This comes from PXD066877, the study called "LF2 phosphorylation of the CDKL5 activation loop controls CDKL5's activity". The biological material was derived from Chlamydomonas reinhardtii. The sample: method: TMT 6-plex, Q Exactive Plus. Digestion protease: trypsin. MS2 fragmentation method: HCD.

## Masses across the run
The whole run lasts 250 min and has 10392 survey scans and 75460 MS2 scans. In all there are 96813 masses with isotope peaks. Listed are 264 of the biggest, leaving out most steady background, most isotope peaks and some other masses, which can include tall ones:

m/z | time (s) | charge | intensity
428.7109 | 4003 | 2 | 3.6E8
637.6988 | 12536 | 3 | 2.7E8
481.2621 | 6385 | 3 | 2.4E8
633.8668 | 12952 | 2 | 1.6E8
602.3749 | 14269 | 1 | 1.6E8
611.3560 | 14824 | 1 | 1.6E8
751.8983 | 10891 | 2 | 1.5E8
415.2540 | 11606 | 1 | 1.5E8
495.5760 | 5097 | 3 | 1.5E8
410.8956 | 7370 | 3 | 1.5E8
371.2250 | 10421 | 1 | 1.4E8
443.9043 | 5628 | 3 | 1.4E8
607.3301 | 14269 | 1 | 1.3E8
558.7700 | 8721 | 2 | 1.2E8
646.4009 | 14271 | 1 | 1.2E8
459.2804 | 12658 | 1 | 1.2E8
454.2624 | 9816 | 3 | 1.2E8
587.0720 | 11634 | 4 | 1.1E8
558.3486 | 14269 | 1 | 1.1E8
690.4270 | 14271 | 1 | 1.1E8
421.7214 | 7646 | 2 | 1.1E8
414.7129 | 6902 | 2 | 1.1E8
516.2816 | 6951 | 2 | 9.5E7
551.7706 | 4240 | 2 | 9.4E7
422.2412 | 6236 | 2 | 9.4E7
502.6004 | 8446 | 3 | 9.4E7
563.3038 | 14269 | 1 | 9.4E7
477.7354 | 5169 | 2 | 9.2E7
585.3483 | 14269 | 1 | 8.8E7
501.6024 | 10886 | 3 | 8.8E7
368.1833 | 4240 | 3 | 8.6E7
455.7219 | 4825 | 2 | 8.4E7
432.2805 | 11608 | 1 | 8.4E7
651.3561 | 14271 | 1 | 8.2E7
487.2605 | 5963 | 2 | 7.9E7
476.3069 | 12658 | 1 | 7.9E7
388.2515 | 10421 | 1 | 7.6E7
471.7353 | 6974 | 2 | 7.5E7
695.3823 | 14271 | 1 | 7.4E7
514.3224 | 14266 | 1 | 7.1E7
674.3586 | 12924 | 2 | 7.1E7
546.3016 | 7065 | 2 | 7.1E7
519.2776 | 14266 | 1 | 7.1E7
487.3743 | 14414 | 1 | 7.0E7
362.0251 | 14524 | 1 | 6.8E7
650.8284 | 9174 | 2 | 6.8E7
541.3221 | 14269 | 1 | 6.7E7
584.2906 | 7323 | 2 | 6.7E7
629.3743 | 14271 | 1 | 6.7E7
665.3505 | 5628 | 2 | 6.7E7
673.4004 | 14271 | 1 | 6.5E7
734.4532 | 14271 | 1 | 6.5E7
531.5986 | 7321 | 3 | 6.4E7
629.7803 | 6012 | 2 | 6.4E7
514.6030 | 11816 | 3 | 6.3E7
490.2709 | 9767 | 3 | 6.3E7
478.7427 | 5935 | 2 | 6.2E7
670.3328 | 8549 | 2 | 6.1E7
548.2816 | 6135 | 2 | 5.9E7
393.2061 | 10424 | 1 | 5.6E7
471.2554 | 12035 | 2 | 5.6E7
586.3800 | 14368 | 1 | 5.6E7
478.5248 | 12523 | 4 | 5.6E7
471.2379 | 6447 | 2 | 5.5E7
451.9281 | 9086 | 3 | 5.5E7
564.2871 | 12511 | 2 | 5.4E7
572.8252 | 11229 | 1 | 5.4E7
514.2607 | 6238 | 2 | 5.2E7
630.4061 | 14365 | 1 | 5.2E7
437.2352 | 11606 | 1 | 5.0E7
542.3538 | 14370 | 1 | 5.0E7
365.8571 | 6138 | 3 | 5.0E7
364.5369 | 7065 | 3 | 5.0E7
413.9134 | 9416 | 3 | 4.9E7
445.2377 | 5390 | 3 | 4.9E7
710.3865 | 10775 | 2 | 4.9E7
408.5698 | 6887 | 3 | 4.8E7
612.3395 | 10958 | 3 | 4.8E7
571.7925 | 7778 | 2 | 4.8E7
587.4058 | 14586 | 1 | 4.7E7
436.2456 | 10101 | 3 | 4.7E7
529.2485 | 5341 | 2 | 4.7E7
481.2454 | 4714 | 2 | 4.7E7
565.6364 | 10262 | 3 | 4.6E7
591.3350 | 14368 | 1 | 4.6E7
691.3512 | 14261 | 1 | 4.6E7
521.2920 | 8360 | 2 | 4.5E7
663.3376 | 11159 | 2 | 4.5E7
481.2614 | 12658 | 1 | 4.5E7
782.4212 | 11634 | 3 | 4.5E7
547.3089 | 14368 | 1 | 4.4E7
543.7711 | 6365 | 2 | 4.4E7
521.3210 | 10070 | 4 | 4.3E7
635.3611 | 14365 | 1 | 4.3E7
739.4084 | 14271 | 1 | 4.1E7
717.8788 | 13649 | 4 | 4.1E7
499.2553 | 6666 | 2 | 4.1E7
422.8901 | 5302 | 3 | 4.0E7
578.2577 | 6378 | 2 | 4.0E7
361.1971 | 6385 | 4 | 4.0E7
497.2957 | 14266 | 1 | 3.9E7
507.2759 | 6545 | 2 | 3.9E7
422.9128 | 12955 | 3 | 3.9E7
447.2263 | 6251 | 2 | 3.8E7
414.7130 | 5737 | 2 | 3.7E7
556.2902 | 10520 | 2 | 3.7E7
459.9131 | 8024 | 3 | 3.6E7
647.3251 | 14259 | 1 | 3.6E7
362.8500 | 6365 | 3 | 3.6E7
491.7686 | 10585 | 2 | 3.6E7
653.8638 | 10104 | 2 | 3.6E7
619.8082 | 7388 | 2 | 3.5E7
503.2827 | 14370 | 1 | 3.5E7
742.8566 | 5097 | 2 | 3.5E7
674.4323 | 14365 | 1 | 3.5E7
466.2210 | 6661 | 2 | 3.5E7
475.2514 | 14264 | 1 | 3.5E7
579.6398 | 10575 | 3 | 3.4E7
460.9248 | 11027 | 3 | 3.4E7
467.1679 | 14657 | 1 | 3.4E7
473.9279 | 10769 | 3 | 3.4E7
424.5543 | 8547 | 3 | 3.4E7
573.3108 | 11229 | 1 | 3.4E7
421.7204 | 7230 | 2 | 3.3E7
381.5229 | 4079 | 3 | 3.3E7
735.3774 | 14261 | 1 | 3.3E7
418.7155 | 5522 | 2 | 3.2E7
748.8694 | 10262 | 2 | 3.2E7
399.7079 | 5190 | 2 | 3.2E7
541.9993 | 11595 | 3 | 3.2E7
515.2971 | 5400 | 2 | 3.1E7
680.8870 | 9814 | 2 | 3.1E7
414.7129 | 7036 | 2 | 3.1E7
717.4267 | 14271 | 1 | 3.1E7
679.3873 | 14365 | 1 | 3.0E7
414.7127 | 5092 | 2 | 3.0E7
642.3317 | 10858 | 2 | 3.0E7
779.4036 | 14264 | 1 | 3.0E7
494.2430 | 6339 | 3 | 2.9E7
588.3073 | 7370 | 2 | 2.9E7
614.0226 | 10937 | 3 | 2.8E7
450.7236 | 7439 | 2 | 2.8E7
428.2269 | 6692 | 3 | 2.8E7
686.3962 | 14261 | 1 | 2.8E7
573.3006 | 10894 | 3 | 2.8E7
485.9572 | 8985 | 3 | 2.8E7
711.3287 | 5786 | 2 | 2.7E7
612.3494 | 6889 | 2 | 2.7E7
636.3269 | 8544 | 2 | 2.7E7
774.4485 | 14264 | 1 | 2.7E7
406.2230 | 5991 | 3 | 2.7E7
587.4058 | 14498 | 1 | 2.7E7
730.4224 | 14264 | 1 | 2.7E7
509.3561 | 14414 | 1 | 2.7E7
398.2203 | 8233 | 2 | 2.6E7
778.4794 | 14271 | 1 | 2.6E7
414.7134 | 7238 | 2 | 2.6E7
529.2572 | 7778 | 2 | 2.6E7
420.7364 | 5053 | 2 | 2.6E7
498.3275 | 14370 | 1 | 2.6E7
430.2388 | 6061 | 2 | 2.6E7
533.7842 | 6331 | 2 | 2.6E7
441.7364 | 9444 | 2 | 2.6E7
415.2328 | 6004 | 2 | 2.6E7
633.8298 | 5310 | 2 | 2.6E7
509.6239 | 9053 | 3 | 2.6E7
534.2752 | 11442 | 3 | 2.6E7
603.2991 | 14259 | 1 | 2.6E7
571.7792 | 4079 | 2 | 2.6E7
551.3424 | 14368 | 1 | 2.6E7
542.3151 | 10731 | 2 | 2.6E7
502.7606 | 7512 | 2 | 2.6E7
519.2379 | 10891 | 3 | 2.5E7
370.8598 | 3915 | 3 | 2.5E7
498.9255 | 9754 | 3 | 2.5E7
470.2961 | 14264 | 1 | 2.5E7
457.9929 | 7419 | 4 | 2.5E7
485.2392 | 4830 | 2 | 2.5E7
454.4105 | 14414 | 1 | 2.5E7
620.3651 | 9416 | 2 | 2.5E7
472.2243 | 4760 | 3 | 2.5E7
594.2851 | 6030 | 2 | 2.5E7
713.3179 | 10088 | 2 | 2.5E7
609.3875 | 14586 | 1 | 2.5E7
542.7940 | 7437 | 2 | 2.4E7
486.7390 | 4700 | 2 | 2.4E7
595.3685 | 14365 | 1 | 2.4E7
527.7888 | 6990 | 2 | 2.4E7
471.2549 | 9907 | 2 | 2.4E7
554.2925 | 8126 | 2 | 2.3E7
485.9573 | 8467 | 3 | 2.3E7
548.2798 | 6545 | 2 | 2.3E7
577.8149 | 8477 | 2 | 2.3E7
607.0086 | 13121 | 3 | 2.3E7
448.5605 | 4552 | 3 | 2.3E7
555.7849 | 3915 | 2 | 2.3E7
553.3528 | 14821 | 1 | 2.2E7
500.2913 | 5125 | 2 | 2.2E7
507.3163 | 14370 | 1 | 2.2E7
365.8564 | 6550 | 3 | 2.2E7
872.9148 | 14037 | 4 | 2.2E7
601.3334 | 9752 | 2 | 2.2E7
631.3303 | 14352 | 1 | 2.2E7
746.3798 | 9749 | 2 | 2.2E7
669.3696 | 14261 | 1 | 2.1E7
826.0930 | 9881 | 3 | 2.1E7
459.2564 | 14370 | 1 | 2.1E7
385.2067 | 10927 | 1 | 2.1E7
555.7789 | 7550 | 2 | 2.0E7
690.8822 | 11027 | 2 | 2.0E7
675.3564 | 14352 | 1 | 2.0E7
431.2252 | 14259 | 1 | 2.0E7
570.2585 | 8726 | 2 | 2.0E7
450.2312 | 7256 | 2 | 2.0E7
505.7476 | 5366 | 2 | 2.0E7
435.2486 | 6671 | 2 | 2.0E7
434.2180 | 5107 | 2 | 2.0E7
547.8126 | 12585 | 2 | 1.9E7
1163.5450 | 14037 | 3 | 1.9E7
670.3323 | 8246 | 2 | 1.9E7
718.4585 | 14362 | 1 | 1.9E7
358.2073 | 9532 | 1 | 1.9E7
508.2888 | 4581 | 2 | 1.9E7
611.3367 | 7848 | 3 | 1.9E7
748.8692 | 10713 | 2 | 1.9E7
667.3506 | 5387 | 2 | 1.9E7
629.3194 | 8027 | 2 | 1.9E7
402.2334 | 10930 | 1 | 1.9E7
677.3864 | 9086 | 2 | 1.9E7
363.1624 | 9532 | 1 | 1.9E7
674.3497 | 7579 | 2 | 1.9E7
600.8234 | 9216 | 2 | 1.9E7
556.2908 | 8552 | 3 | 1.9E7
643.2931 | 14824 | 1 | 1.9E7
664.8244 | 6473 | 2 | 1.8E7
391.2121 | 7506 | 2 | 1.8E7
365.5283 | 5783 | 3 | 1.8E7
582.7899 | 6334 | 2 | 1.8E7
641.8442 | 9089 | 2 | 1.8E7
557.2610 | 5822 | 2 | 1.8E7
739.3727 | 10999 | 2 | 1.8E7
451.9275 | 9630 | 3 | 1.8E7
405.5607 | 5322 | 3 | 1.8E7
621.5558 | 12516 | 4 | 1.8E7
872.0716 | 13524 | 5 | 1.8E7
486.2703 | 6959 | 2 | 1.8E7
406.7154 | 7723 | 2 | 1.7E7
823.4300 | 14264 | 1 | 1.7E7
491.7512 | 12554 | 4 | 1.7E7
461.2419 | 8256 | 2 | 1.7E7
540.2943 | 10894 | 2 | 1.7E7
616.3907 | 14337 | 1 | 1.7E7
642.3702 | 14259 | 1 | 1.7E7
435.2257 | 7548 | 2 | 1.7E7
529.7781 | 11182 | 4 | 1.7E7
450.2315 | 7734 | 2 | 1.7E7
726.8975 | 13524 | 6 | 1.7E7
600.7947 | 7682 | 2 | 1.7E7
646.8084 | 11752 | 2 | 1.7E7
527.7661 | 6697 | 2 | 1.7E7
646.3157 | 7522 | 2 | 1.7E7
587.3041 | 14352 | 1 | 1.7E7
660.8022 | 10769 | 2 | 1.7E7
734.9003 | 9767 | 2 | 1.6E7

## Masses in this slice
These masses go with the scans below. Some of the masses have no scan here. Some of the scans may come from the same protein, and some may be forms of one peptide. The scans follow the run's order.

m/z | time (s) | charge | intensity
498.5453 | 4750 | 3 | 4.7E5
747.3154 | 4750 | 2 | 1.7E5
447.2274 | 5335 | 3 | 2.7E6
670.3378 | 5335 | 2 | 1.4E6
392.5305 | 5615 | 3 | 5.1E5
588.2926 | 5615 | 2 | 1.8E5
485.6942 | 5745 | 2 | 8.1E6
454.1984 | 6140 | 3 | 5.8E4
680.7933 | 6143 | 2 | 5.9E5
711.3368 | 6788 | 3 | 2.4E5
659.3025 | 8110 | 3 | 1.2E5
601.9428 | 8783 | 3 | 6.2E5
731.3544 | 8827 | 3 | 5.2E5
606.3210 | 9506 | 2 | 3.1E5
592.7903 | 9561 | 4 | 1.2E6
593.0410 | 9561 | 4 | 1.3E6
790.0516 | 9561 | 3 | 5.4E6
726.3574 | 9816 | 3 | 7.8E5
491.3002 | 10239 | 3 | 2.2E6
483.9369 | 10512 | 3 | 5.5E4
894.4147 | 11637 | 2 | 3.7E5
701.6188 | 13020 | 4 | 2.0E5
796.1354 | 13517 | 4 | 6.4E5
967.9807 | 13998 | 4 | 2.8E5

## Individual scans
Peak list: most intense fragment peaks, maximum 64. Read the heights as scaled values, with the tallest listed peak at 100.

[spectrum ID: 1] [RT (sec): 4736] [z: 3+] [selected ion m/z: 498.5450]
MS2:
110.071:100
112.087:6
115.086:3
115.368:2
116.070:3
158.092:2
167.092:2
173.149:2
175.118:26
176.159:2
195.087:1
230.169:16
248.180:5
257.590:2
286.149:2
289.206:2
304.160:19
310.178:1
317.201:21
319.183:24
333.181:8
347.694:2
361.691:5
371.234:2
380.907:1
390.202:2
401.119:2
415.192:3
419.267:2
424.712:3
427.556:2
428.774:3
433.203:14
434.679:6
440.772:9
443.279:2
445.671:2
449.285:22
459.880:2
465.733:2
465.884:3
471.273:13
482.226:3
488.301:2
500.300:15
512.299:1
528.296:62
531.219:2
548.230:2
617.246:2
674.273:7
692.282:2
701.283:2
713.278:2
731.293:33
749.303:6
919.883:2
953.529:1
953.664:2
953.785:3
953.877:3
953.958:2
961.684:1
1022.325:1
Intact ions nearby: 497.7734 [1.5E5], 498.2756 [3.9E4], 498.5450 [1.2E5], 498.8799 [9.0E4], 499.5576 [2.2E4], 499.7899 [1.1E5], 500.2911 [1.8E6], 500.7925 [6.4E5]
Proposed peptide: (tmt)-SPGGHGGS(ph)DEER
Match confidence: confident, 99%
Protein: CFA20 domain-containing protein (CHLRE_06g309750v5, A0A2K3DRK1)
Fragment annotation: 110.071 H immonium; 112.087 R-NH3 immonium; 158.092 y1-NH3; 167.092 internal GH-CO; 175.118 y1; 195.087 internal GH; 230.169 whole tag; 286.149 y2-H2O; 289.206 a1; 304.160 y2; 317.201 b1; 333.181 b5++; 361.691 b6++; 390.202 b7++; 415.192 y3-H2O; 424.712 b8-H3PO4++; 433.203 y3; 434.679 y8-H3PO4++; 443.279 a3; 465.884 p-H3PO4+++; 471.273 b3; 482.226 b9-H3PO4++; 500.300 a4; 528.296 b4; 531.219 b9++; 548.230 y4; 617.246 y5-H3PO4; 674.273 y6-H3PO4; 731.293 y7-H3PO4

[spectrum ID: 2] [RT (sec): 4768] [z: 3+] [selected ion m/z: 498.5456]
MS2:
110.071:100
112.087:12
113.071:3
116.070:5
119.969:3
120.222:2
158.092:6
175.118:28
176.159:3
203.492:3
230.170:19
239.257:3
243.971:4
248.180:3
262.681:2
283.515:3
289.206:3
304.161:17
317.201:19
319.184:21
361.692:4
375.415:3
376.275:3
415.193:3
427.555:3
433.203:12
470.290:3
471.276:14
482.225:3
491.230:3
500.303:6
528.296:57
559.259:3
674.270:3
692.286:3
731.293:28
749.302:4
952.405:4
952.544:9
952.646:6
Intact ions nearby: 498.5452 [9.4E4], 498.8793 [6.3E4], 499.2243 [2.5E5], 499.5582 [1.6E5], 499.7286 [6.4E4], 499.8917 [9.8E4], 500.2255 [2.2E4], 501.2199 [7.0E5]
Same precursor as scan 1. The peaks in common include scan 1's b1, b3, b4, b6++, y1, y2 and y3.
Proposed peptide: (tmt)-SPGGHGGS(ph)DEER
Match confidence: confident, 99%
Protein: CFA20 domain-containing protein (CHLRE_06g309750v5, A0A2K3DRK1)
Fragment annotation: 110.071 H immonium; 112.087 R-NH3 immonium; 158.092 y1-NH3; 175.118 y1; 230.170 whole tag; 289.206 a1; 304.161 y2; 317.201 b1; 361.692 b6++; 415.193 y3-H2O; 433.203 y3; 471.276 b3; 482.225 b9-H3PO4++; 500.303 a4; 528.296 b4; 674.270 y6-H3PO4; 731.293 y7-H3PO4

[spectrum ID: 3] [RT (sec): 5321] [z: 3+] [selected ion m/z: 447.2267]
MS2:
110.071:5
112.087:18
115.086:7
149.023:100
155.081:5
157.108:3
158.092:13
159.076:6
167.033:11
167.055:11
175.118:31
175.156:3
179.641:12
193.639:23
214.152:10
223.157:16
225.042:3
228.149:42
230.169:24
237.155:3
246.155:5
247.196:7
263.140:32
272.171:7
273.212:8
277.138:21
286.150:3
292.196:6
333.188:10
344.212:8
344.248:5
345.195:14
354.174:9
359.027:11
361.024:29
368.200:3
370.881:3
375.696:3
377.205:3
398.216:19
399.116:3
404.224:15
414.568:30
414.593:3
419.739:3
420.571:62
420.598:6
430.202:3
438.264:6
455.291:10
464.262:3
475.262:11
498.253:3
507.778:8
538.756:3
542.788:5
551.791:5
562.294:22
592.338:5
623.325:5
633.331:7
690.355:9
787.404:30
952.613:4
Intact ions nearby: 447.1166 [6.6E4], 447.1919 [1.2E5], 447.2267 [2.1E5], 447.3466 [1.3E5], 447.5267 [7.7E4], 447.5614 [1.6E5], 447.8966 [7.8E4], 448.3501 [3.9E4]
Proposed peptide: (tmt)-RS(ph)PGASAASAR
Match confidence: confident, 99%
Protein: Kinesin motor domain-containing protein (CHLRE_10g463026v5, A0A2K3DC11)
Fragment annotation: 112.087 R-NH3 immonium; 157.108 y1-H2O; 158.092 y1-NH3; 175.118 y1; 193.639 b1++; 228.149 b2-H3PO4++; 230.169 whole tag; 246.155 y2; 263.140 y9+++; 277.138 b2++; 333.188 y3; 354.174 b4++; 404.224 y4; 414.568 p-H3PO4+++; 419.739 b7-H3PO4++; 455.291 b2-H3PO4; 475.262 y5; 538.756 b9-H2O++; 562.294 y6; 633.331 y7; 690.355 y8; 787.404 y9

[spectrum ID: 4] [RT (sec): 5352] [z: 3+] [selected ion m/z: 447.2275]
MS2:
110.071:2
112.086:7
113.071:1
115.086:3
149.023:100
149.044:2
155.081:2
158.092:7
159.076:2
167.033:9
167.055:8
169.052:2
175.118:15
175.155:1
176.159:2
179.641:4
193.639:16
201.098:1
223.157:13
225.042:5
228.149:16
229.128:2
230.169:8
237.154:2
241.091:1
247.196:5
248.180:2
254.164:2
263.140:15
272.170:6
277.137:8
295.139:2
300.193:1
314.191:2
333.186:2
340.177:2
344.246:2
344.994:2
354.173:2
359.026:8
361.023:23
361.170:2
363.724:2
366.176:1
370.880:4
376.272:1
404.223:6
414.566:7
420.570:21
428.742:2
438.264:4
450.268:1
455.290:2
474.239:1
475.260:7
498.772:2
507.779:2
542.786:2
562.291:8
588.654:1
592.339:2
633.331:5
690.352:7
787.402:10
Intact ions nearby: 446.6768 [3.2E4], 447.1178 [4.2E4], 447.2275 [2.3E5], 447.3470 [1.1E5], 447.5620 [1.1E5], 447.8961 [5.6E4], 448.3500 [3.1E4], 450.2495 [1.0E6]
Same precursor as scan 3. Recurring here: that scan's y3, y4, y5, y6, y7, y8, y9 and y9+++.
Proposed peptide: (tmt)-RS(ph)PGASAASAR
Match confidence: confident, 99%
Protein: Kinesin motor domain-containing protein (CHLRE_10g463026v5, A0A2K3DC11)
Fragment annotation: 112.086 R-NH3 immonium; 158.092 y1-NH3; 175.118 y1; 193.639 b1++; 228.149 b2-H3PO4++; 229.128 y2-NH3; 230.169 whole tag; 263.140 y9+++; 277.137 b2++; 333.186 y3; 354.173 b4++; 404.223 y4; 414.566 p-H3PO4+++; 455.290 b2-H3PO4; 475.260 y5; 498.772 b9-H3PO4++; 562.291 y6; 633.331 y7; 690.352 y8; 787.402 y9

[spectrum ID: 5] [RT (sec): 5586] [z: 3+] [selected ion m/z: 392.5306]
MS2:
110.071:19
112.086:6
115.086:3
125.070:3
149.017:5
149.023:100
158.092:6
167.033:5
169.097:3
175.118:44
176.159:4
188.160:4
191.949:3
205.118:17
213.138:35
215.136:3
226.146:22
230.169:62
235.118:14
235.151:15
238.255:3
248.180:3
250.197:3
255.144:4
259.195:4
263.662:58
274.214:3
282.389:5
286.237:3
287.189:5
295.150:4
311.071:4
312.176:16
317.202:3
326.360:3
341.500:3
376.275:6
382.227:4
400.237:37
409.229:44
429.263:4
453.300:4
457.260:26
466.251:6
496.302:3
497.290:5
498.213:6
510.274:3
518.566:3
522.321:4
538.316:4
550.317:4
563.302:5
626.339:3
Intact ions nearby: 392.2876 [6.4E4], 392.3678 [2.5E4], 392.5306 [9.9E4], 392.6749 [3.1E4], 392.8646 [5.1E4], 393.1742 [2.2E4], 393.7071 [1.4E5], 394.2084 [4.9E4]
Proposed peptide: (tmt)-TS(ph)PATPHR
Match confidence: likely, 75%
Other candidates: (tmt)-T(ph)SPATPHR (unlikely, 25%)
Protein: CFA20 domain-containing protein (CHLRE_06g309750v5, A0A2K3DRK1)
Fragment annotation, taking the likeliest candidate: 110.071 H immonium; 112.086 R-NH3 immonium; 158.092 y1-NH3; 175.118 y1; 205.118 y3++; 230.169 whole tag; 295.150 y2-NH3; 312.176 y2; 400.237 b2-H3PO4; 409.229 y3; 497.290 b3-H3PO4; 498.213 b2; 510.274 y4; 563.302 y5-H2O

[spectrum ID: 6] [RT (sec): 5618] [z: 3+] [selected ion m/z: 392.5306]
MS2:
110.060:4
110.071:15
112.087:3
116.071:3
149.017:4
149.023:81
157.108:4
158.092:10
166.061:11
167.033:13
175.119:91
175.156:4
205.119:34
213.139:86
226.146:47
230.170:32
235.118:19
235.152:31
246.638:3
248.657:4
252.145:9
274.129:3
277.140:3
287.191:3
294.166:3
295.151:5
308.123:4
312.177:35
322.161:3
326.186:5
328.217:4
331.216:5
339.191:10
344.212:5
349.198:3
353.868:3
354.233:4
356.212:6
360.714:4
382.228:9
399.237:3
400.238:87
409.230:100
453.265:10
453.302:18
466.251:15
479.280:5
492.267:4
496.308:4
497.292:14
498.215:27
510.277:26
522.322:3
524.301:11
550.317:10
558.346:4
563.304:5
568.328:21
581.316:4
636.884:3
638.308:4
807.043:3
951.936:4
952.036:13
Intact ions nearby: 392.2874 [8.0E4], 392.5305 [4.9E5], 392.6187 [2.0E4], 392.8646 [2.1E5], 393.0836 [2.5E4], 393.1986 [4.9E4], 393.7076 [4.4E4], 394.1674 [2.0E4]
Proposed peptide: (tmt)-TS(ph)PATPHR
Match confidence: confident, 99%
Protein: CFA20 domain-containing protein (CHLRE_06g309750v5, A0A2K3DRK1)
Fragment annotation: 110.071 H immonium; 112.087 R-NH3 immonium; 157.108 y1-H2O; 158.092 y1-NH3; 175.119 y1; 205.119 y3++; 230.170 whole tag; 235.118 internal PH; 246.638 y4-H2O++; 294.166 y2-H2O; 295.151 y2-NH3; 312.177 y2; 331.216 b1; 400.238 b2-H3PO4; 409.230 y3; 492.267 y4-H2O; 497.292 b3-H3PO4; 498.215 b2; 510.277 y4; 563.304 y5-H2O; 568.328 b4-H3PO4; 581.316 y5

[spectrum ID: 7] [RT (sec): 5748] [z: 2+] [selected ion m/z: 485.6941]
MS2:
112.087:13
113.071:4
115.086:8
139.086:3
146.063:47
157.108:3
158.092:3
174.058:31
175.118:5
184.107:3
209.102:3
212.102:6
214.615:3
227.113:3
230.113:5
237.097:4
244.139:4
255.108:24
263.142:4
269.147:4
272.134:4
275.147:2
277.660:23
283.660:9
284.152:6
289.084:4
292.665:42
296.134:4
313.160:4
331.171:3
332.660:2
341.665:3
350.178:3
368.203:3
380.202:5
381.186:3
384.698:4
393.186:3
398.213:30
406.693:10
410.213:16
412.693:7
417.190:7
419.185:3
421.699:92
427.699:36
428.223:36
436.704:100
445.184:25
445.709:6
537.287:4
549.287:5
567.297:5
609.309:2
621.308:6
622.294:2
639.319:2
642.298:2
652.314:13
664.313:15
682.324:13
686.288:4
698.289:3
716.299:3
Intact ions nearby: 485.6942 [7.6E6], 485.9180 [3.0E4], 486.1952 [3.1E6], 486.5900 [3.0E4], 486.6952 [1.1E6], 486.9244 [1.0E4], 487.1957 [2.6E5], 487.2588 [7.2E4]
Proposed peptide: (ac)-MDRPSS(ph)R
Match confidence: likely, 65%
Other candidates: (ac)-MDRPS(ph)SR (unlikely, 35%)
Protein: Intraflagellar transport protein 74 (IFT74, Q6RCE1)
Fragment annotation, taking the likeliest candidate: 112.087 R-NH3 immonium; 146.063 a1; 157.108 y1-H2O; 158.092 y1-NH3; 174.058 b1; 175.118 y1; 214.615 y4-H3PO4++; 244.139 y2-H3PO4; 272.134 internal DR; 289.084 b2; 292.665 y5-H3PO4++; 331.171 y3-H3PO4; 350.178 y6-H3PO4++; 417.190 a3; 428.223 y4-H3PO4; 436.704 p-H3PO4++; 445.184 b3; 698.289 b6-H3PO4

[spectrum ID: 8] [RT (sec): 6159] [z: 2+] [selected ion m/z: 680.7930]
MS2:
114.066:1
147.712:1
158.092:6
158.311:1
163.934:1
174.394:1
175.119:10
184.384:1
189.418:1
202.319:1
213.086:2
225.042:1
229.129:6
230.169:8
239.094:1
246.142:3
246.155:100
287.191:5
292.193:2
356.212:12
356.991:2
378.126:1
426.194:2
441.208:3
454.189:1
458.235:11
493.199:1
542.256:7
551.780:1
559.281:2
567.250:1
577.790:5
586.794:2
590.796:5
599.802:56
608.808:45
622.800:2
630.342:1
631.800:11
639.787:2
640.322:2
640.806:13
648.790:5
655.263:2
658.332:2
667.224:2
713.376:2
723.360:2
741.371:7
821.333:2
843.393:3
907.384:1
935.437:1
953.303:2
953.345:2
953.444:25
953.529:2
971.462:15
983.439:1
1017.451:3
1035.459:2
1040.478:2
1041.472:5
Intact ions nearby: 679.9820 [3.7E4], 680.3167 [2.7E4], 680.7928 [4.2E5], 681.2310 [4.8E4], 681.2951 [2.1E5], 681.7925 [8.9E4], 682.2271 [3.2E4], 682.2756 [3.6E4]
Proposed peptide: (tmt)-GS(ph)GSGM(ox)TPDAR
Match confidence: confident, 99%
Protein: ADP-ribosylation factor-like protein 13B (ARL13, A8INQ0)
Fragment annotation: 158.092 y1-NH3; 175.119 y1; 213.086 internal PD; 229.129 y2-NH3; 230.169 whole tag; 246.155 y2; 287.191 b1; 356.212 b2-H3PO4; 426.194 a2; 441.208 y4-NH3; 454.189 b2; 458.235 y4; 493.199 b3-H2O; 542.256 y5-NH3; 559.281 y5; 631.800 p-H3PO4++; 648.790 p-CH4SO++; 655.263 b5; 843.393 y9-CH4SO; 907.384 y9; 1017.451 b9-H3PO4

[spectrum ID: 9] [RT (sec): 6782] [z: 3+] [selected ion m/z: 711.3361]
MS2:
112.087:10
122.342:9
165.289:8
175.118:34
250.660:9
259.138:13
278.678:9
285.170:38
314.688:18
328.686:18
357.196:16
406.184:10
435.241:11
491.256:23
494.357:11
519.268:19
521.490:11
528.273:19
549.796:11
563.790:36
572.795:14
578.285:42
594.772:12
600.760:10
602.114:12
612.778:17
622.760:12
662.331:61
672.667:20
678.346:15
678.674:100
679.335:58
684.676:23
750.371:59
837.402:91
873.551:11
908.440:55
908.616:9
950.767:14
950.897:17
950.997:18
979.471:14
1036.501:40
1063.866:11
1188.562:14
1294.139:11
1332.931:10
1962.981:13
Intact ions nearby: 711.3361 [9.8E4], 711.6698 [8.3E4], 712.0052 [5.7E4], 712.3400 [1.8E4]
Proposed peptide: (tmt)-RNS(ph)SGPSTGAASATSGSATR
Match confidence: probable, 95%
Other candidates: (tmt)-RNSS(ph)GPSTGAASATSGSATR (unlikely, 5%)
Protein: CFA20 domain-containing protein (CHLRE_06g309750v5, A0A2K3DRK1)
Fragment annotation, taking the likeliest candidate: 112.087 R-NH3 immonium; 175.118 y1; 250.660 b2++; 259.138 y2-NH3; 285.170 b3-H3PO4++; 328.686 b4-H3PO4++; 357.196 b5-H3PO4++; 406.184 b5++; 491.256 y5; 528.273 b9-H3PO4++; 563.790 b10-H3PO4++; 578.285 y6; 612.778 b10++; 678.346 b13-H3PO4++; 678.674 p-H3PO4+++; 679.335 y7; 750.371 y8; 837.402 y9; 908.440 y10; 979.471 y11; 1036.501 y12

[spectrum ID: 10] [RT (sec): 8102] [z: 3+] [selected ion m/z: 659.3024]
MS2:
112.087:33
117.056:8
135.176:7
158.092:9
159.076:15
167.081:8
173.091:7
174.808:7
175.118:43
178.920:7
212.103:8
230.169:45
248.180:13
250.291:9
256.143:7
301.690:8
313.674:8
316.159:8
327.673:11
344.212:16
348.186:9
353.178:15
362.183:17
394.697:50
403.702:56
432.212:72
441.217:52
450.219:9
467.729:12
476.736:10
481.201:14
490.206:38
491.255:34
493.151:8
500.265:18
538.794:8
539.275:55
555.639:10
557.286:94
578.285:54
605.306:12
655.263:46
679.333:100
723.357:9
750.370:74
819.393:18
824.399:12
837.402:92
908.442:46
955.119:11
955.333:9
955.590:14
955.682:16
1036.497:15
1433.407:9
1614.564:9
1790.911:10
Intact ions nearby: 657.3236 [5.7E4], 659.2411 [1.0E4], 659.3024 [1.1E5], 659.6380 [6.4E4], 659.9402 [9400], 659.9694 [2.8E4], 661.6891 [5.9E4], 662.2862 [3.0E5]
Relative to scan 9, the neutral mass is about 156.10 Da lighter. Recurring here: scan 9's y1, y5, y6, y7, y8, y9, y10 and y12.
Proposed peptide: (tmt)-NS(ph)SGPSTGAASATSGSATR
Match confidence: likely, 65%
Other candidates: (tmt)-NSS(ph)GPSTGAASATSGSATR (unlikely, 30%)
Protein: CFA20 domain-containing protein (CHLRE_06g309750v5, A0A2K3DRK1)
Fragment annotation, taking the likeliest candidate: 112.087 R-NH3 immonium; 158.092 y1-NH3; 159.076 internal TG; 173.091 internal AT; 175.118 y1; 230.169 whole tag; 344.212 b1; 491.255 y5; 500.265 b3-H3PO4; 557.286 b4-H3PO4; 578.285 y6; 655.263 b4; 679.333 y7; 750.370 y8; 819.393 y9-H2O; 837.402 y9; 908.442 y10; 1036.497 y12

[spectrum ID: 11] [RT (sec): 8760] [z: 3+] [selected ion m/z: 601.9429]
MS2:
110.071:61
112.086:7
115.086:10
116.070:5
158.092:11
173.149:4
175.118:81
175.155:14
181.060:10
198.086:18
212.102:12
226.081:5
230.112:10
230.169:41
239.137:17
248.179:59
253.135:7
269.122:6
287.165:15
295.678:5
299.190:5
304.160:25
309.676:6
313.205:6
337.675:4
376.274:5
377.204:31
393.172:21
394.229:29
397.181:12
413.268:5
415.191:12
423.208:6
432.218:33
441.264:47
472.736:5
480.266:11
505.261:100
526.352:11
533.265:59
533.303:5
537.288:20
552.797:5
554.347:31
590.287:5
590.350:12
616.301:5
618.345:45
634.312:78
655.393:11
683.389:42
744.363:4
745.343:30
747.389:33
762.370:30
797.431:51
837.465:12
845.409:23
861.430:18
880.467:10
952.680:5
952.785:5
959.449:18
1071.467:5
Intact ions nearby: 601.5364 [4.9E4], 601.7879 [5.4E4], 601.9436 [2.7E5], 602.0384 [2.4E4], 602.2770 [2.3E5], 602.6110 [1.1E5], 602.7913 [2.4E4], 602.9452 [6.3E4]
Proposed peptide: (tmt)-M(ox)QLENT(ph)QTTQER
Match confidence: confident, 99%
Protein: Intraflagellar transport protein 74 (IFT74, Q6RCE1)
Fragment annotation: 112.086 R-NH3 immonium; 158.092 y1-NH3; 175.118 y1; 212.102 internal QT-H2O; 230.112 internal QT; 230.169 whole tag; 304.160 y2; 377.204 b1; 415.191 y3-NH3; 423.208 y7-H3PO4++; 432.218 y3; 441.264 b2-CH4SO; 505.261 b2; 533.265 y4; 554.347 b3-CH4SO; 590.350 a3; 616.301 y5-H2O; 618.345 b3; 634.312 y5; 683.389 b4-CH4SO; 744.363 y6-H2O; 745.343 y6-NH3; 747.389 b4; 762.370 y6; 797.431 b5-CH4SO; 845.409 y7-H3PO4; 861.430 b5; 959.449 y8-H3PO4

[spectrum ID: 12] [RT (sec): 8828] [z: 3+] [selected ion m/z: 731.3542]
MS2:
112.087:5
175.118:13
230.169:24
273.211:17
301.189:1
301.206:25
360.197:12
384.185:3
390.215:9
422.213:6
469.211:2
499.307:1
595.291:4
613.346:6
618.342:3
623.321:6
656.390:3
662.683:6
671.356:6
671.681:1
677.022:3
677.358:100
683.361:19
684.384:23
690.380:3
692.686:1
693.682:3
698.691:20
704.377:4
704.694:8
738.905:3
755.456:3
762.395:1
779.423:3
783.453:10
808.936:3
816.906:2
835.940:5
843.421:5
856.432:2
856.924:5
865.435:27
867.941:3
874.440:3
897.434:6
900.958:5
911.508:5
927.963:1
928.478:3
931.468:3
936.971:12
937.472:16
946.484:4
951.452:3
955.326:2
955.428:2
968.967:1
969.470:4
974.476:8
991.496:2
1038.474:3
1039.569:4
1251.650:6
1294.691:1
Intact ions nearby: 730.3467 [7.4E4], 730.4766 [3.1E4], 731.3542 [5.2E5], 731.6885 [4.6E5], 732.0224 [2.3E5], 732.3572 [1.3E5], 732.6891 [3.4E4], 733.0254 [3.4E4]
Proposed peptide: (tmt)-APTGGAVQQPDRPM(ox)T(ph)GQR
Match confidence: confident, 99%
Protein: Intraflagellar transport protein 74 (IFT74, Q6RCE1)
Fragment annotation: 112.087 R-NH3 immonium; 175.118 y1; 230.169 whole tag; 273.211 a1; 301.206 b1; 360.197 y3; 384.185 internal PTGGA; 422.213 y7-H3PO4++; 499.307 b3; 613.346 b5; 656.390 a6; 684.384 b6; 698.691 p-H3PO4+++; 704.377 b12++; 755.456 a7; 783.453 b7; 843.421 y7-H3PO4; 867.941 b15-H3PO4++; 897.434 y17-H3PO4++; 911.508 b8; 1039.569 b9; 1251.650 b11

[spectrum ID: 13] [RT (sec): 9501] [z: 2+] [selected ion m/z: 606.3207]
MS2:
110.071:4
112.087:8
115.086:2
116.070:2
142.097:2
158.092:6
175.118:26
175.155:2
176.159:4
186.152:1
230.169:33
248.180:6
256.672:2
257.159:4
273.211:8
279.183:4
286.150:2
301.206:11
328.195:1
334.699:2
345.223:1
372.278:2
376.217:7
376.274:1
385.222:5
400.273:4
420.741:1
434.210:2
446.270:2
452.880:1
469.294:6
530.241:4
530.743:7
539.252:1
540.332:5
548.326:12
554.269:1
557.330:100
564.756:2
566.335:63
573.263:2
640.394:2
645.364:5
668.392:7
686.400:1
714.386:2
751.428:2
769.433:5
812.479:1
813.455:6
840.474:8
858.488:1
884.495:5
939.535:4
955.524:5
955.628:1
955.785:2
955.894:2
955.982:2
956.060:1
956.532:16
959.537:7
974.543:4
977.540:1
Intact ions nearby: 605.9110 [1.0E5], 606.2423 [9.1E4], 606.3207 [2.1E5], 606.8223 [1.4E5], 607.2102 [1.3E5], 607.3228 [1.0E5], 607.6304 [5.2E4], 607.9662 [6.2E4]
Proposed peptide: (tmt)-AVS(ph)AQTAVR
Match confidence: confident, 99%
Protein: CFA20 domain-containing protein (CHLRE_06g309750v5, A0A2K3DRK1)
Fragment annotation: 112.087 R-NH3 immonium; 158.092 y1-NH3; 175.118 y1; 230.169 whole tag; 257.159 y2-NH3; 273.211 a1; 301.206 b1; 328.195 y3-NH3; 345.223 y3; 372.278 a2; 400.273 b2; 446.270 y4; 469.294 b3-H3PO4; 540.332 b4-H3PO4; 557.330 p-H3PO4++; 645.364 y6; 668.392 b5-H3PO4; 714.386 y7-H3PO4; 769.433 b6-H3PO4; 813.455 y8-H3PO4; 840.474 b7-H3PO4; 939.535 b8-H3PO4

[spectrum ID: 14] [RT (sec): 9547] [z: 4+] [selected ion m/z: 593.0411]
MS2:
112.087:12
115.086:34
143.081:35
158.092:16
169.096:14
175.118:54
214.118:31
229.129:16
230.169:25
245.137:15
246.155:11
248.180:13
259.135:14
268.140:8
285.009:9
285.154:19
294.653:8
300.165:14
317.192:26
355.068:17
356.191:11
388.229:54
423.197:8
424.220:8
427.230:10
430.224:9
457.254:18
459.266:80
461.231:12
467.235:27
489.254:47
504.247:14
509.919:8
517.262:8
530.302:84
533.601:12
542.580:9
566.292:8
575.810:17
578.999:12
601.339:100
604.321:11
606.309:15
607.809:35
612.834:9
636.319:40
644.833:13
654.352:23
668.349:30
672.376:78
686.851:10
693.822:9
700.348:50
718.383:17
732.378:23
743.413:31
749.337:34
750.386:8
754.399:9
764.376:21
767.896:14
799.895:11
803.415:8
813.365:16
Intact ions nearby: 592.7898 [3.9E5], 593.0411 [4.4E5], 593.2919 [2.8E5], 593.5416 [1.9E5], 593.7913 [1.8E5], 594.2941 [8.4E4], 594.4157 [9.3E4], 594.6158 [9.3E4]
Proposed peptide: (tmt)-M(ox)GTASQRPGT(ph)GQQAAAAAAAAR isolated at M+1
Match confidence: confident, 98%
Protein: Intraflagellar transport protein 74 (IFT74, Q6RCE1)
Fragment annotation: 112.087 R-NH3 immonium; 115.086 internal AA-CO; 143.081 internal AA; 158.092 y1-NH3; 175.118 y1; 214.118 internal AAA; 229.129 y2-NH3; 230.169 whole tag; 246.155 y2; 285.154 internal AAAA; 300.165 y3-NH3; 317.192 y3; 388.229 y4; 459.266 y5; 489.254 b7++; 517.262 b3-H2O; 530.302 y6; 566.292 b9++; 601.339 y7; 606.309 b4; 607.809 b10-H3PO4++; 636.319 b11-H3PO4++; 672.376 y8; 700.348 b12-H3PO4++; 743.413 y9; 749.337 b12++; 764.376 b13-H3PO4++; 799.895 b14-H3PO4++; 813.365 b13++

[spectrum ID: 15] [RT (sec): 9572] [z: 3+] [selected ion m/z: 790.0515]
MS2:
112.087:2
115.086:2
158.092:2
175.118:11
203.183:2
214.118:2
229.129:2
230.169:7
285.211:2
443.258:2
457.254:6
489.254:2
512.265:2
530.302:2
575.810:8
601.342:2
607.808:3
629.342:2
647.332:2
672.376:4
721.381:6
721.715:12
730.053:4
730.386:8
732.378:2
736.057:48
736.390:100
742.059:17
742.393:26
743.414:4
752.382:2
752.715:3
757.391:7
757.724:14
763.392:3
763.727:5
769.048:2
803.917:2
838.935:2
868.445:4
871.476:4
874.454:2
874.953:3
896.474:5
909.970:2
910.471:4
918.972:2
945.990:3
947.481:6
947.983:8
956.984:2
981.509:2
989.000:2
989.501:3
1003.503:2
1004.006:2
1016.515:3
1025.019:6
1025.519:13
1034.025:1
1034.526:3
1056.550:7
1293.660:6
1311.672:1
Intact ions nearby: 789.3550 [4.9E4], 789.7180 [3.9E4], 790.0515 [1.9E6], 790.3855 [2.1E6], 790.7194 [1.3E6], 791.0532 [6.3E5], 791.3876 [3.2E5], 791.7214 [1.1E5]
Proposed peptide: (tmt)-M(ox)GTASQRPGT(ph)GQQAAAAAAAAR
Match confidence: confident, 98%
Protein: Intraflagellar transport protein 74 (IFT74, Q6RCE1)
Fragment annotation: 112.087 R-NH3 immonium; 158.092 y1-NH3; 175.118 y1; 229.129 y2-NH3; 230.169 whole tag; 489.254 b7++; 530.302 y6; 601.342 y7; 607.808 b10-H3PO4++; 629.342 b5-CH4SO; 647.332 y15-H3PO4++; 672.376 y8; 743.414 y9; 757.391 p-H3PO4+++; 757.724 p-H3PO4+++ isotope; 868.445 y19-H3PO4++; 871.476 y10; 918.972 y20-H3PO4++; 947.481 y21-H3PO4++; 947.983 y21-H3PO4++ isotope; 1056.550 y12; 1293.660 y15-H3PO4

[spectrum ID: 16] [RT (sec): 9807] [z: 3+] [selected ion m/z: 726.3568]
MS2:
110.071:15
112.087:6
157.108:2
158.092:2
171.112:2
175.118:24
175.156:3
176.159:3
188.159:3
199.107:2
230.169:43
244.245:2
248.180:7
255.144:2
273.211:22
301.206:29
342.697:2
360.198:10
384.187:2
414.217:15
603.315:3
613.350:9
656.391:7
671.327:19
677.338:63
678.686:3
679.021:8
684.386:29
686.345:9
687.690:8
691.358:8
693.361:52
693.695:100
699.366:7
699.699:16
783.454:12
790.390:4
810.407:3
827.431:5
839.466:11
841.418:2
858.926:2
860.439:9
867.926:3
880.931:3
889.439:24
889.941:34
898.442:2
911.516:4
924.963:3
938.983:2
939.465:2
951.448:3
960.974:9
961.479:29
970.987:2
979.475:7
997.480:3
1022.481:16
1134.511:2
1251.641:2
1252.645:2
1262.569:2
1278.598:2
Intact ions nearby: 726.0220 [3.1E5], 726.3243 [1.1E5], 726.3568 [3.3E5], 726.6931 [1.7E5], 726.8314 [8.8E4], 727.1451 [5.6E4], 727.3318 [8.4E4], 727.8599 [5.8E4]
Proposed peptide: (tmt)-APTGGAVQQPDRPMT(ph)GQR isolated at M+1
Match confidence: confident, 99%
Protein: Intraflagellar transport protein 74 (IFT74, Q6RCE1)
Fragment annotation: 112.087 R-NH3 immonium; 157.108 y1-H2O; 158.092 y1-NH3; 175.118 y1; 230.169 whole tag; 273.211 a1; 301.206 b1; 360.198 y3; 384.187 internal PTGGA; 414.217 y7-H3PO4++; 613.350 b5; 656.391 a6; 671.327 y6-H3PO4; 684.386 b6; 693.361 p-H3PO4+++; 693.695 p-H3PO4+++ isotope; 783.454 b7; 790.390 y15-H3PO4++; 827.431 y7-H3PO4; 889.439 y17-H3PO4++; 889.941 y17-H3PO4++ isotope; 911.516 b8; 1251.641 b11; 1252.645 b11 isotope

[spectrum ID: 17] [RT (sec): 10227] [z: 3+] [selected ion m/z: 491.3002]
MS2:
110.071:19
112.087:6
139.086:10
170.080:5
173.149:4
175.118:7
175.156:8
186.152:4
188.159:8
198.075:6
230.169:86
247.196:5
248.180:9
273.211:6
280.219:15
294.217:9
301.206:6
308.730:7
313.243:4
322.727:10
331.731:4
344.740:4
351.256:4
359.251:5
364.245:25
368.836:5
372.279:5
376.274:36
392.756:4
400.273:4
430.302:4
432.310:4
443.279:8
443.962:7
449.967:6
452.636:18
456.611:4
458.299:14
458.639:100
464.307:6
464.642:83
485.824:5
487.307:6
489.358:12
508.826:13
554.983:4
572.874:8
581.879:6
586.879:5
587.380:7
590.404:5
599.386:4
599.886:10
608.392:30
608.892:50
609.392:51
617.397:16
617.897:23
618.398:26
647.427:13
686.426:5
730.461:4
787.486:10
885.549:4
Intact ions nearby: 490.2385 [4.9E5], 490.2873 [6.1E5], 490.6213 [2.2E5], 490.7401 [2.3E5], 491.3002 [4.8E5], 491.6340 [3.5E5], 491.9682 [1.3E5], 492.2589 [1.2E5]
Proposed peptide: (tmt)-K(tmt)GT(ph)GTLK(tmt)
Match confidence: possible, 50%
Protein: Uncharacterized protein (CHLRE_13g564400v5, A8HRH3), if the peptide is right
Fragment annotation: 230.169 whole tag; 294.217 b1++; 322.727 b2++; 359.251 y1-NH3; 364.245 b3-H3PO4++; 376.274 y1; 392.756 b4-H3PO4++; 443.279 b5-H3PO4++; 458.639 p-H3PO4+++; 489.358 y2; 590.404 y3; 647.427 y4; 730.461 y5-H3PO4; 787.486 y6-H3PO4; 885.549 b5-H3PO4

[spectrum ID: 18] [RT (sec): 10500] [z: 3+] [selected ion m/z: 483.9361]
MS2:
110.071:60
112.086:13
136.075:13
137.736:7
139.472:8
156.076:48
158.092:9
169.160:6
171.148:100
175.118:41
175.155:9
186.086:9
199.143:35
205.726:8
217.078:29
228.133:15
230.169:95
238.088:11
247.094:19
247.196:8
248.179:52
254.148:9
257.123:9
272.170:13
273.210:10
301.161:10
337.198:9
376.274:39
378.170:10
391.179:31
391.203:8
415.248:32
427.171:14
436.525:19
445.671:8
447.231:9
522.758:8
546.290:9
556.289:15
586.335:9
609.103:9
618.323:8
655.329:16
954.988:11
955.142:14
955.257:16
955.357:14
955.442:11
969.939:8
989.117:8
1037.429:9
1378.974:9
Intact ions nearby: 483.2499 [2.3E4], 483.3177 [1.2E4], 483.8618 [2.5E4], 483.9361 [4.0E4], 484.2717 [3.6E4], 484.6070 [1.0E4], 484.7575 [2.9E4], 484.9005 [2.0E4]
Proposed peptide: unassigned

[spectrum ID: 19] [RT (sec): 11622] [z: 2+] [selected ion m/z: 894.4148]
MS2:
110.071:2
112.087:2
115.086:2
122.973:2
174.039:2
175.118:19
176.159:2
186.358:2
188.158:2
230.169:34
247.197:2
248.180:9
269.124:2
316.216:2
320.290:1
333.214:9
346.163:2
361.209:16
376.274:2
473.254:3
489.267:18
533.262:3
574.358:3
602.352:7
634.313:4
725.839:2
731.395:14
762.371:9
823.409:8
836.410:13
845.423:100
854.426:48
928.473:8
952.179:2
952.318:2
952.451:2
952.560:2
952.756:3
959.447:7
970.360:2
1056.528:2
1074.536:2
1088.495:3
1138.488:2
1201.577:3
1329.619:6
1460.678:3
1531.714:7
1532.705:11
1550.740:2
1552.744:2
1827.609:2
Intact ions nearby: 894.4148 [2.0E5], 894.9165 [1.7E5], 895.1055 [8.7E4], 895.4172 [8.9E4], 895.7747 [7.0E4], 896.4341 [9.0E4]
Compared with scan 11, the neutral mass is about 15.99 Da lighter. Shared peaks include scan 11's y1, y4, y5 and y6. Moved by the same mass: that scan's b1 to 361.209, b2 to 489.267, b3 to 602.352, b4 to 731.395.
Proposed peptide: (tmt)-MQLENT(ph)QTTQER
Match confidence: confident, 98%
Protein: Intraflagellar transport protein 74 (IFT74, Q6RCE1)
Fragment annotation: 112.087 R-NH3 immonium; 175.118 y1; 230.169 whole tag; 333.214 a1; 361.209 b1; 489.267 b2; 533.262 y4; 574.358 a3; 602.352 b3; 634.313 y5; 731.395 b4; 762.371 y6; 928.473 b6-H3PO4; 959.447 y8-H3PO4; 1056.528 b7-H3PO4; 1088.495 y9-H3PO4; 1201.577 y10-H3PO4

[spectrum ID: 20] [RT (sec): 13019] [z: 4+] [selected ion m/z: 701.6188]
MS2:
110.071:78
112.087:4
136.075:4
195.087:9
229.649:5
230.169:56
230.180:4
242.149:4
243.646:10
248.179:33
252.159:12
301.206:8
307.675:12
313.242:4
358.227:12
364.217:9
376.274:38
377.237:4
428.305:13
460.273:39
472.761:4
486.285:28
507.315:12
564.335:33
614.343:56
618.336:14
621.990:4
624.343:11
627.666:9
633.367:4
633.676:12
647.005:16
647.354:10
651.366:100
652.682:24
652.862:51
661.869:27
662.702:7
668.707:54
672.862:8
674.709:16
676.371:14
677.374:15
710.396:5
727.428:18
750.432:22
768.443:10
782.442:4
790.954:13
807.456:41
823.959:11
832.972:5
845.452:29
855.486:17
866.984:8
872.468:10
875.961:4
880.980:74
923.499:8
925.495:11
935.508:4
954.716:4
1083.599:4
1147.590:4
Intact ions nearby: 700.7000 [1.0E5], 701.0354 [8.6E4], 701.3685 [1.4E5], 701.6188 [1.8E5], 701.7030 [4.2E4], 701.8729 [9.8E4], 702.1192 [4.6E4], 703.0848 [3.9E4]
Proposed peptide: (tmt)-AGQQLQVENRPIT(ph)NHGVSGMK(tmt) isolated at M+1
Match confidence: confident, 99%
Protein: Intraflagellar transport protein 74 (IFT74, Q6RCE1)
Fragment annotation: 110.071 H immonium; 112.087 R-NH3 immonium; 195.087 internal HG; 230.169 whole tag; 242.149 internal QL; 301.206 b1; 358.227 b2; 376.274 y1; 472.761 y7++; 486.285 b3; 507.315 y2; 564.335 y3; 614.343 b4; 651.366 y4; 676.371 y11-H3PO4++; 677.374 b10++; 710.396 b5-NH3; 727.428 b5; 750.432 y5; 782.442 b12++; 807.456 y6; 823.959 b13-H3PO4++; 855.486 b6; 875.961 y14-H3PO4++; 880.980 b14-H3PO4++; 925.495 y15-H3PO4++; 1083.599 b8

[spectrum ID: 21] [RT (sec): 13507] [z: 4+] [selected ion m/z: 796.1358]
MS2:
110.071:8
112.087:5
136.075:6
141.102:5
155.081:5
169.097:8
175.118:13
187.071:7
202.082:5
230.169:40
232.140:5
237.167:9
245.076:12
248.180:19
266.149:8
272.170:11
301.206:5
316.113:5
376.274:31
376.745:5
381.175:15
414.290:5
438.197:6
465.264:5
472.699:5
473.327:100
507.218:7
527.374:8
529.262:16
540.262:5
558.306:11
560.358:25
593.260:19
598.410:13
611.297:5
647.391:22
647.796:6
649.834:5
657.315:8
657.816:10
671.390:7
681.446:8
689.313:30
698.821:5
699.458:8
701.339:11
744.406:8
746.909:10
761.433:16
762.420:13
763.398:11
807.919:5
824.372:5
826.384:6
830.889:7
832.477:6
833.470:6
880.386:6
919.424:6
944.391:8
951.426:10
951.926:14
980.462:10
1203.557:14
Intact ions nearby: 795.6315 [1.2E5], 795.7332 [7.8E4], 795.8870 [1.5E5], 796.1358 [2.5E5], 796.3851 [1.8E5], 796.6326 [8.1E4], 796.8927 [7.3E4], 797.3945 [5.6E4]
Proposed peptide: (tmt)-LALATAGGGGGGGGGGGGGQQLPGS(ph)PGSGAAGGGGHR
Match confidence: probable, 90%
Protein: Kinesin motor domain-containing protein (CHLRE_10g463026v5, A0A2K3DC11)
Fragment annotation: 110.071 H immonium; 112.087 R-NH3 immonium; 175.118 y1; 230.169 whole tag; 414.290 b2; 527.374 b3; 540.262 y6; 598.410 b4; 611.297 y7; 681.446 b5-H2O; 699.458 b5; 826.384 y10; 980.462 y12; 1203.557 y15-H3PO4

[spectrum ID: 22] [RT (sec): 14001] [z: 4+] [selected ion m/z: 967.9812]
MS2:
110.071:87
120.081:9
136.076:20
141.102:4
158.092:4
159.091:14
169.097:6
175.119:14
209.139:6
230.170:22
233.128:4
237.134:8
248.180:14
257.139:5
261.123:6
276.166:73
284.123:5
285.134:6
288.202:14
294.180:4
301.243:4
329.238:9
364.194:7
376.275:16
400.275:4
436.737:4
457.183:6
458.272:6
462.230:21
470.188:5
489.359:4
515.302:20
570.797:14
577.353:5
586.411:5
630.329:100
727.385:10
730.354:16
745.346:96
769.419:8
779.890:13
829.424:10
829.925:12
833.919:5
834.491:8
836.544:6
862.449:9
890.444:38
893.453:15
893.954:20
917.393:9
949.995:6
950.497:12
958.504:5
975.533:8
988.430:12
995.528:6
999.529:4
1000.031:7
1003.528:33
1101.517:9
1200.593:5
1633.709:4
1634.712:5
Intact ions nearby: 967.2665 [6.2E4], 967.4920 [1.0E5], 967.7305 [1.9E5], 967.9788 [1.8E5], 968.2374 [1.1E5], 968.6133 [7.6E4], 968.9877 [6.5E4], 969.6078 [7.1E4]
Proposed peptide: (tmt)-VADDPYIHFGDVVQLVHVDTGC(cam)VLAGDPADADTR isolated at M+2
Match confidence: confident, 99%
Protein: Uncharacterized protein (CHLRE_13g564400v5, A8HRH3)
Fragment annotation: 110.071 H immonium; 120.081 F immonium; 136.076 Y immonium; 141.102 internal PA-CO; 158.092 y1-NH3; 169.097 internal PA; 175.119 y1; 209.139 internal VH-CO; 230.170 whole tag; 233.128 internal PY-CO; 237.134 internal VH; 257.139 internal HF-CO; 261.123 internal PY; 276.166 y2; 284.123 internal DPA; 285.134 internal HF; 301.243 a1; 329.238 b1; 400.275 b2; 457.183 internal HFGD; 462.230 y4; 470.188 internal PADAD; 515.302 b3; 570.797 b8++; 630.329 b4; 727.385 b5; 730.354 b11++; 745.346 y7; 779.890 b12++; 829.424 b13++; 829.925 b13++ isotope; 862.449 a6; 890.444 b6; 893.453 b14++; 893.954 b14++ isotope; 917.393 y9; 949.995 b15++; 950.497 b15++ isotope; 975.533 a7; 988.430 y10; 999.529 b16++; 1000.031 b16++ isotope; 1003.528 b7; 1101.517 y11; 1200.593 y12; 1633.709 y16; 1634.712 y16 isotope

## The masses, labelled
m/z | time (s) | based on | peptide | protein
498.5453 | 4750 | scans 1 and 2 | (tmt)-SPGGHGGS(ph)DEER | CFA20 domain-containing protein (A0A2K3DRK1)
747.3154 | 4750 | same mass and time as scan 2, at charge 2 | (tmt)-SPGGHGGS(ph)DEER | CFA20 domain-containing protein (A0A2K3DRK1)
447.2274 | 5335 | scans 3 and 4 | (tmt)-RS(ph)PGASAASAR | Kinesin motor domain-containing protein (A0A2K3DC11)
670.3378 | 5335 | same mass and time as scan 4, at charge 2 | (tmt)-RS(ph)PGASAASAR | Kinesin motor domain-containing protein (A0A2K3DC11)
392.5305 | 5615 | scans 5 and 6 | (tmt)-TS(ph)PATPHR | CFA20 domain-containing protein (A0A2K3DRK1)
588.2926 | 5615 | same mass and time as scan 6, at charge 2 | (tmt)-TS(ph)PATPHR | CFA20 domain-containing protein (A0A2K3DRK1)
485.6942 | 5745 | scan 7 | (ac)-MDRPSS(ph)R (site uncertain) | IFT74
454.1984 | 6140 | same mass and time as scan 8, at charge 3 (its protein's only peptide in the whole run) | (tmt)-GS(ph)GSGM(ox)TPDAR | ARL13 (rests on one peptide)
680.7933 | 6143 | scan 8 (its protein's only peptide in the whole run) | (tmt)-GS(ph)GSGM(ox)TPDAR | ARL13 (rests on one peptide)
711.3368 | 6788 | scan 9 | (tmt)-RNS(ph)SGPSTGAASATSGSATR (site uncertain) | CFA20 domain-containing protein (A0A2K3DRK1)
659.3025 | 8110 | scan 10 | (tmt)-NS(ph)SGPSTGAASATSGSATR (site uncertain) | CFA20 domain-containing protein (A0A2K3DRK1)
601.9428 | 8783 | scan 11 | (tmt)-M(ox)QLENT(ph)QTTQER | IFT74
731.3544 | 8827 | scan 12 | (tmt)-APTGGAVQQPDRPM(ox)T(ph)GQR | IFT74
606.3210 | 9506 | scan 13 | (tmt)-AVS(ph)AQTAVR | CFA20 domain-containing protein (A0A2K3DRK1)
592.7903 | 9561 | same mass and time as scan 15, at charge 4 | (tmt)-M(ox)GTASQRPGT(ph)GQQAAAAAAAAR | IFT74
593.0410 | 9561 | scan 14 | (tmt)-M(ox)GTASQRPGT(ph)GQQAAAAAAAAR isolated at M+1 | IFT74
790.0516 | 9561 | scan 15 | (tmt)-M(ox)GTASQRPGT(ph)GQQAAAAAAAAR | IFT74
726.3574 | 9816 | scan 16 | (tmt)-APTGGAVQQPDRPMT(ph)GQR isolated at M+1 | IFT74
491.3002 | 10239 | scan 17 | (tmt)-K(tmt)GT(ph)GTLK(tmt) (uncertain) | Uncharacterized protein (A8HRH3), if the peptide is right
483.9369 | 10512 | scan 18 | unlabelled | -
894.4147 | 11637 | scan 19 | (tmt)-MQLENT(ph)QTTQER | IFT74
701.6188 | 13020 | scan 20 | (tmt)-AGQQLQVENRPIT(ph)NHGVSGMK(tmt) isolated at M+1 | IFT74
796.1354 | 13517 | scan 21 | (tmt)-LALATAGGGGGGGGGGGGGQQLPGS(ph)PGSGAAGGGGHR | Kinesin motor domain-containing protein (A0A2K3DC11)
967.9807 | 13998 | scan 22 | (tmt)-VADDPYIHFGDVVQLVHVDTGC(cam)VLAGDPADADTR isolated at M+2 | Uncharacterized protein (A8HRH3)

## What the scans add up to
- Scans 1, 2, 5, 6, 9, 10 and 13: 5 peptides of CFA20 domain-containing protein (CHLRE_06g309750v5, A0A2K3DRK1). These scans cover residues 526-534, 917-936, 968-975 and 1138-1149 of its 1514 residues.
- Scans 3, 4 and 21: 2 peptides of Kinesin motor domain-containing protein (CHLRE_10g463026v5, A0A2K3DC11). These scans cover residues 688-698 and 1841-1877 of its 2003 residues.
- Scans 7, 11, 12, 14, 15, 16, 19 and 20: 5 peptides of Intraflagellar transport protein 74 (IFT74, Q6RCE1). These scans cover residues 1-7, 20-37, 81-123 and 476-487 of its 641 residues.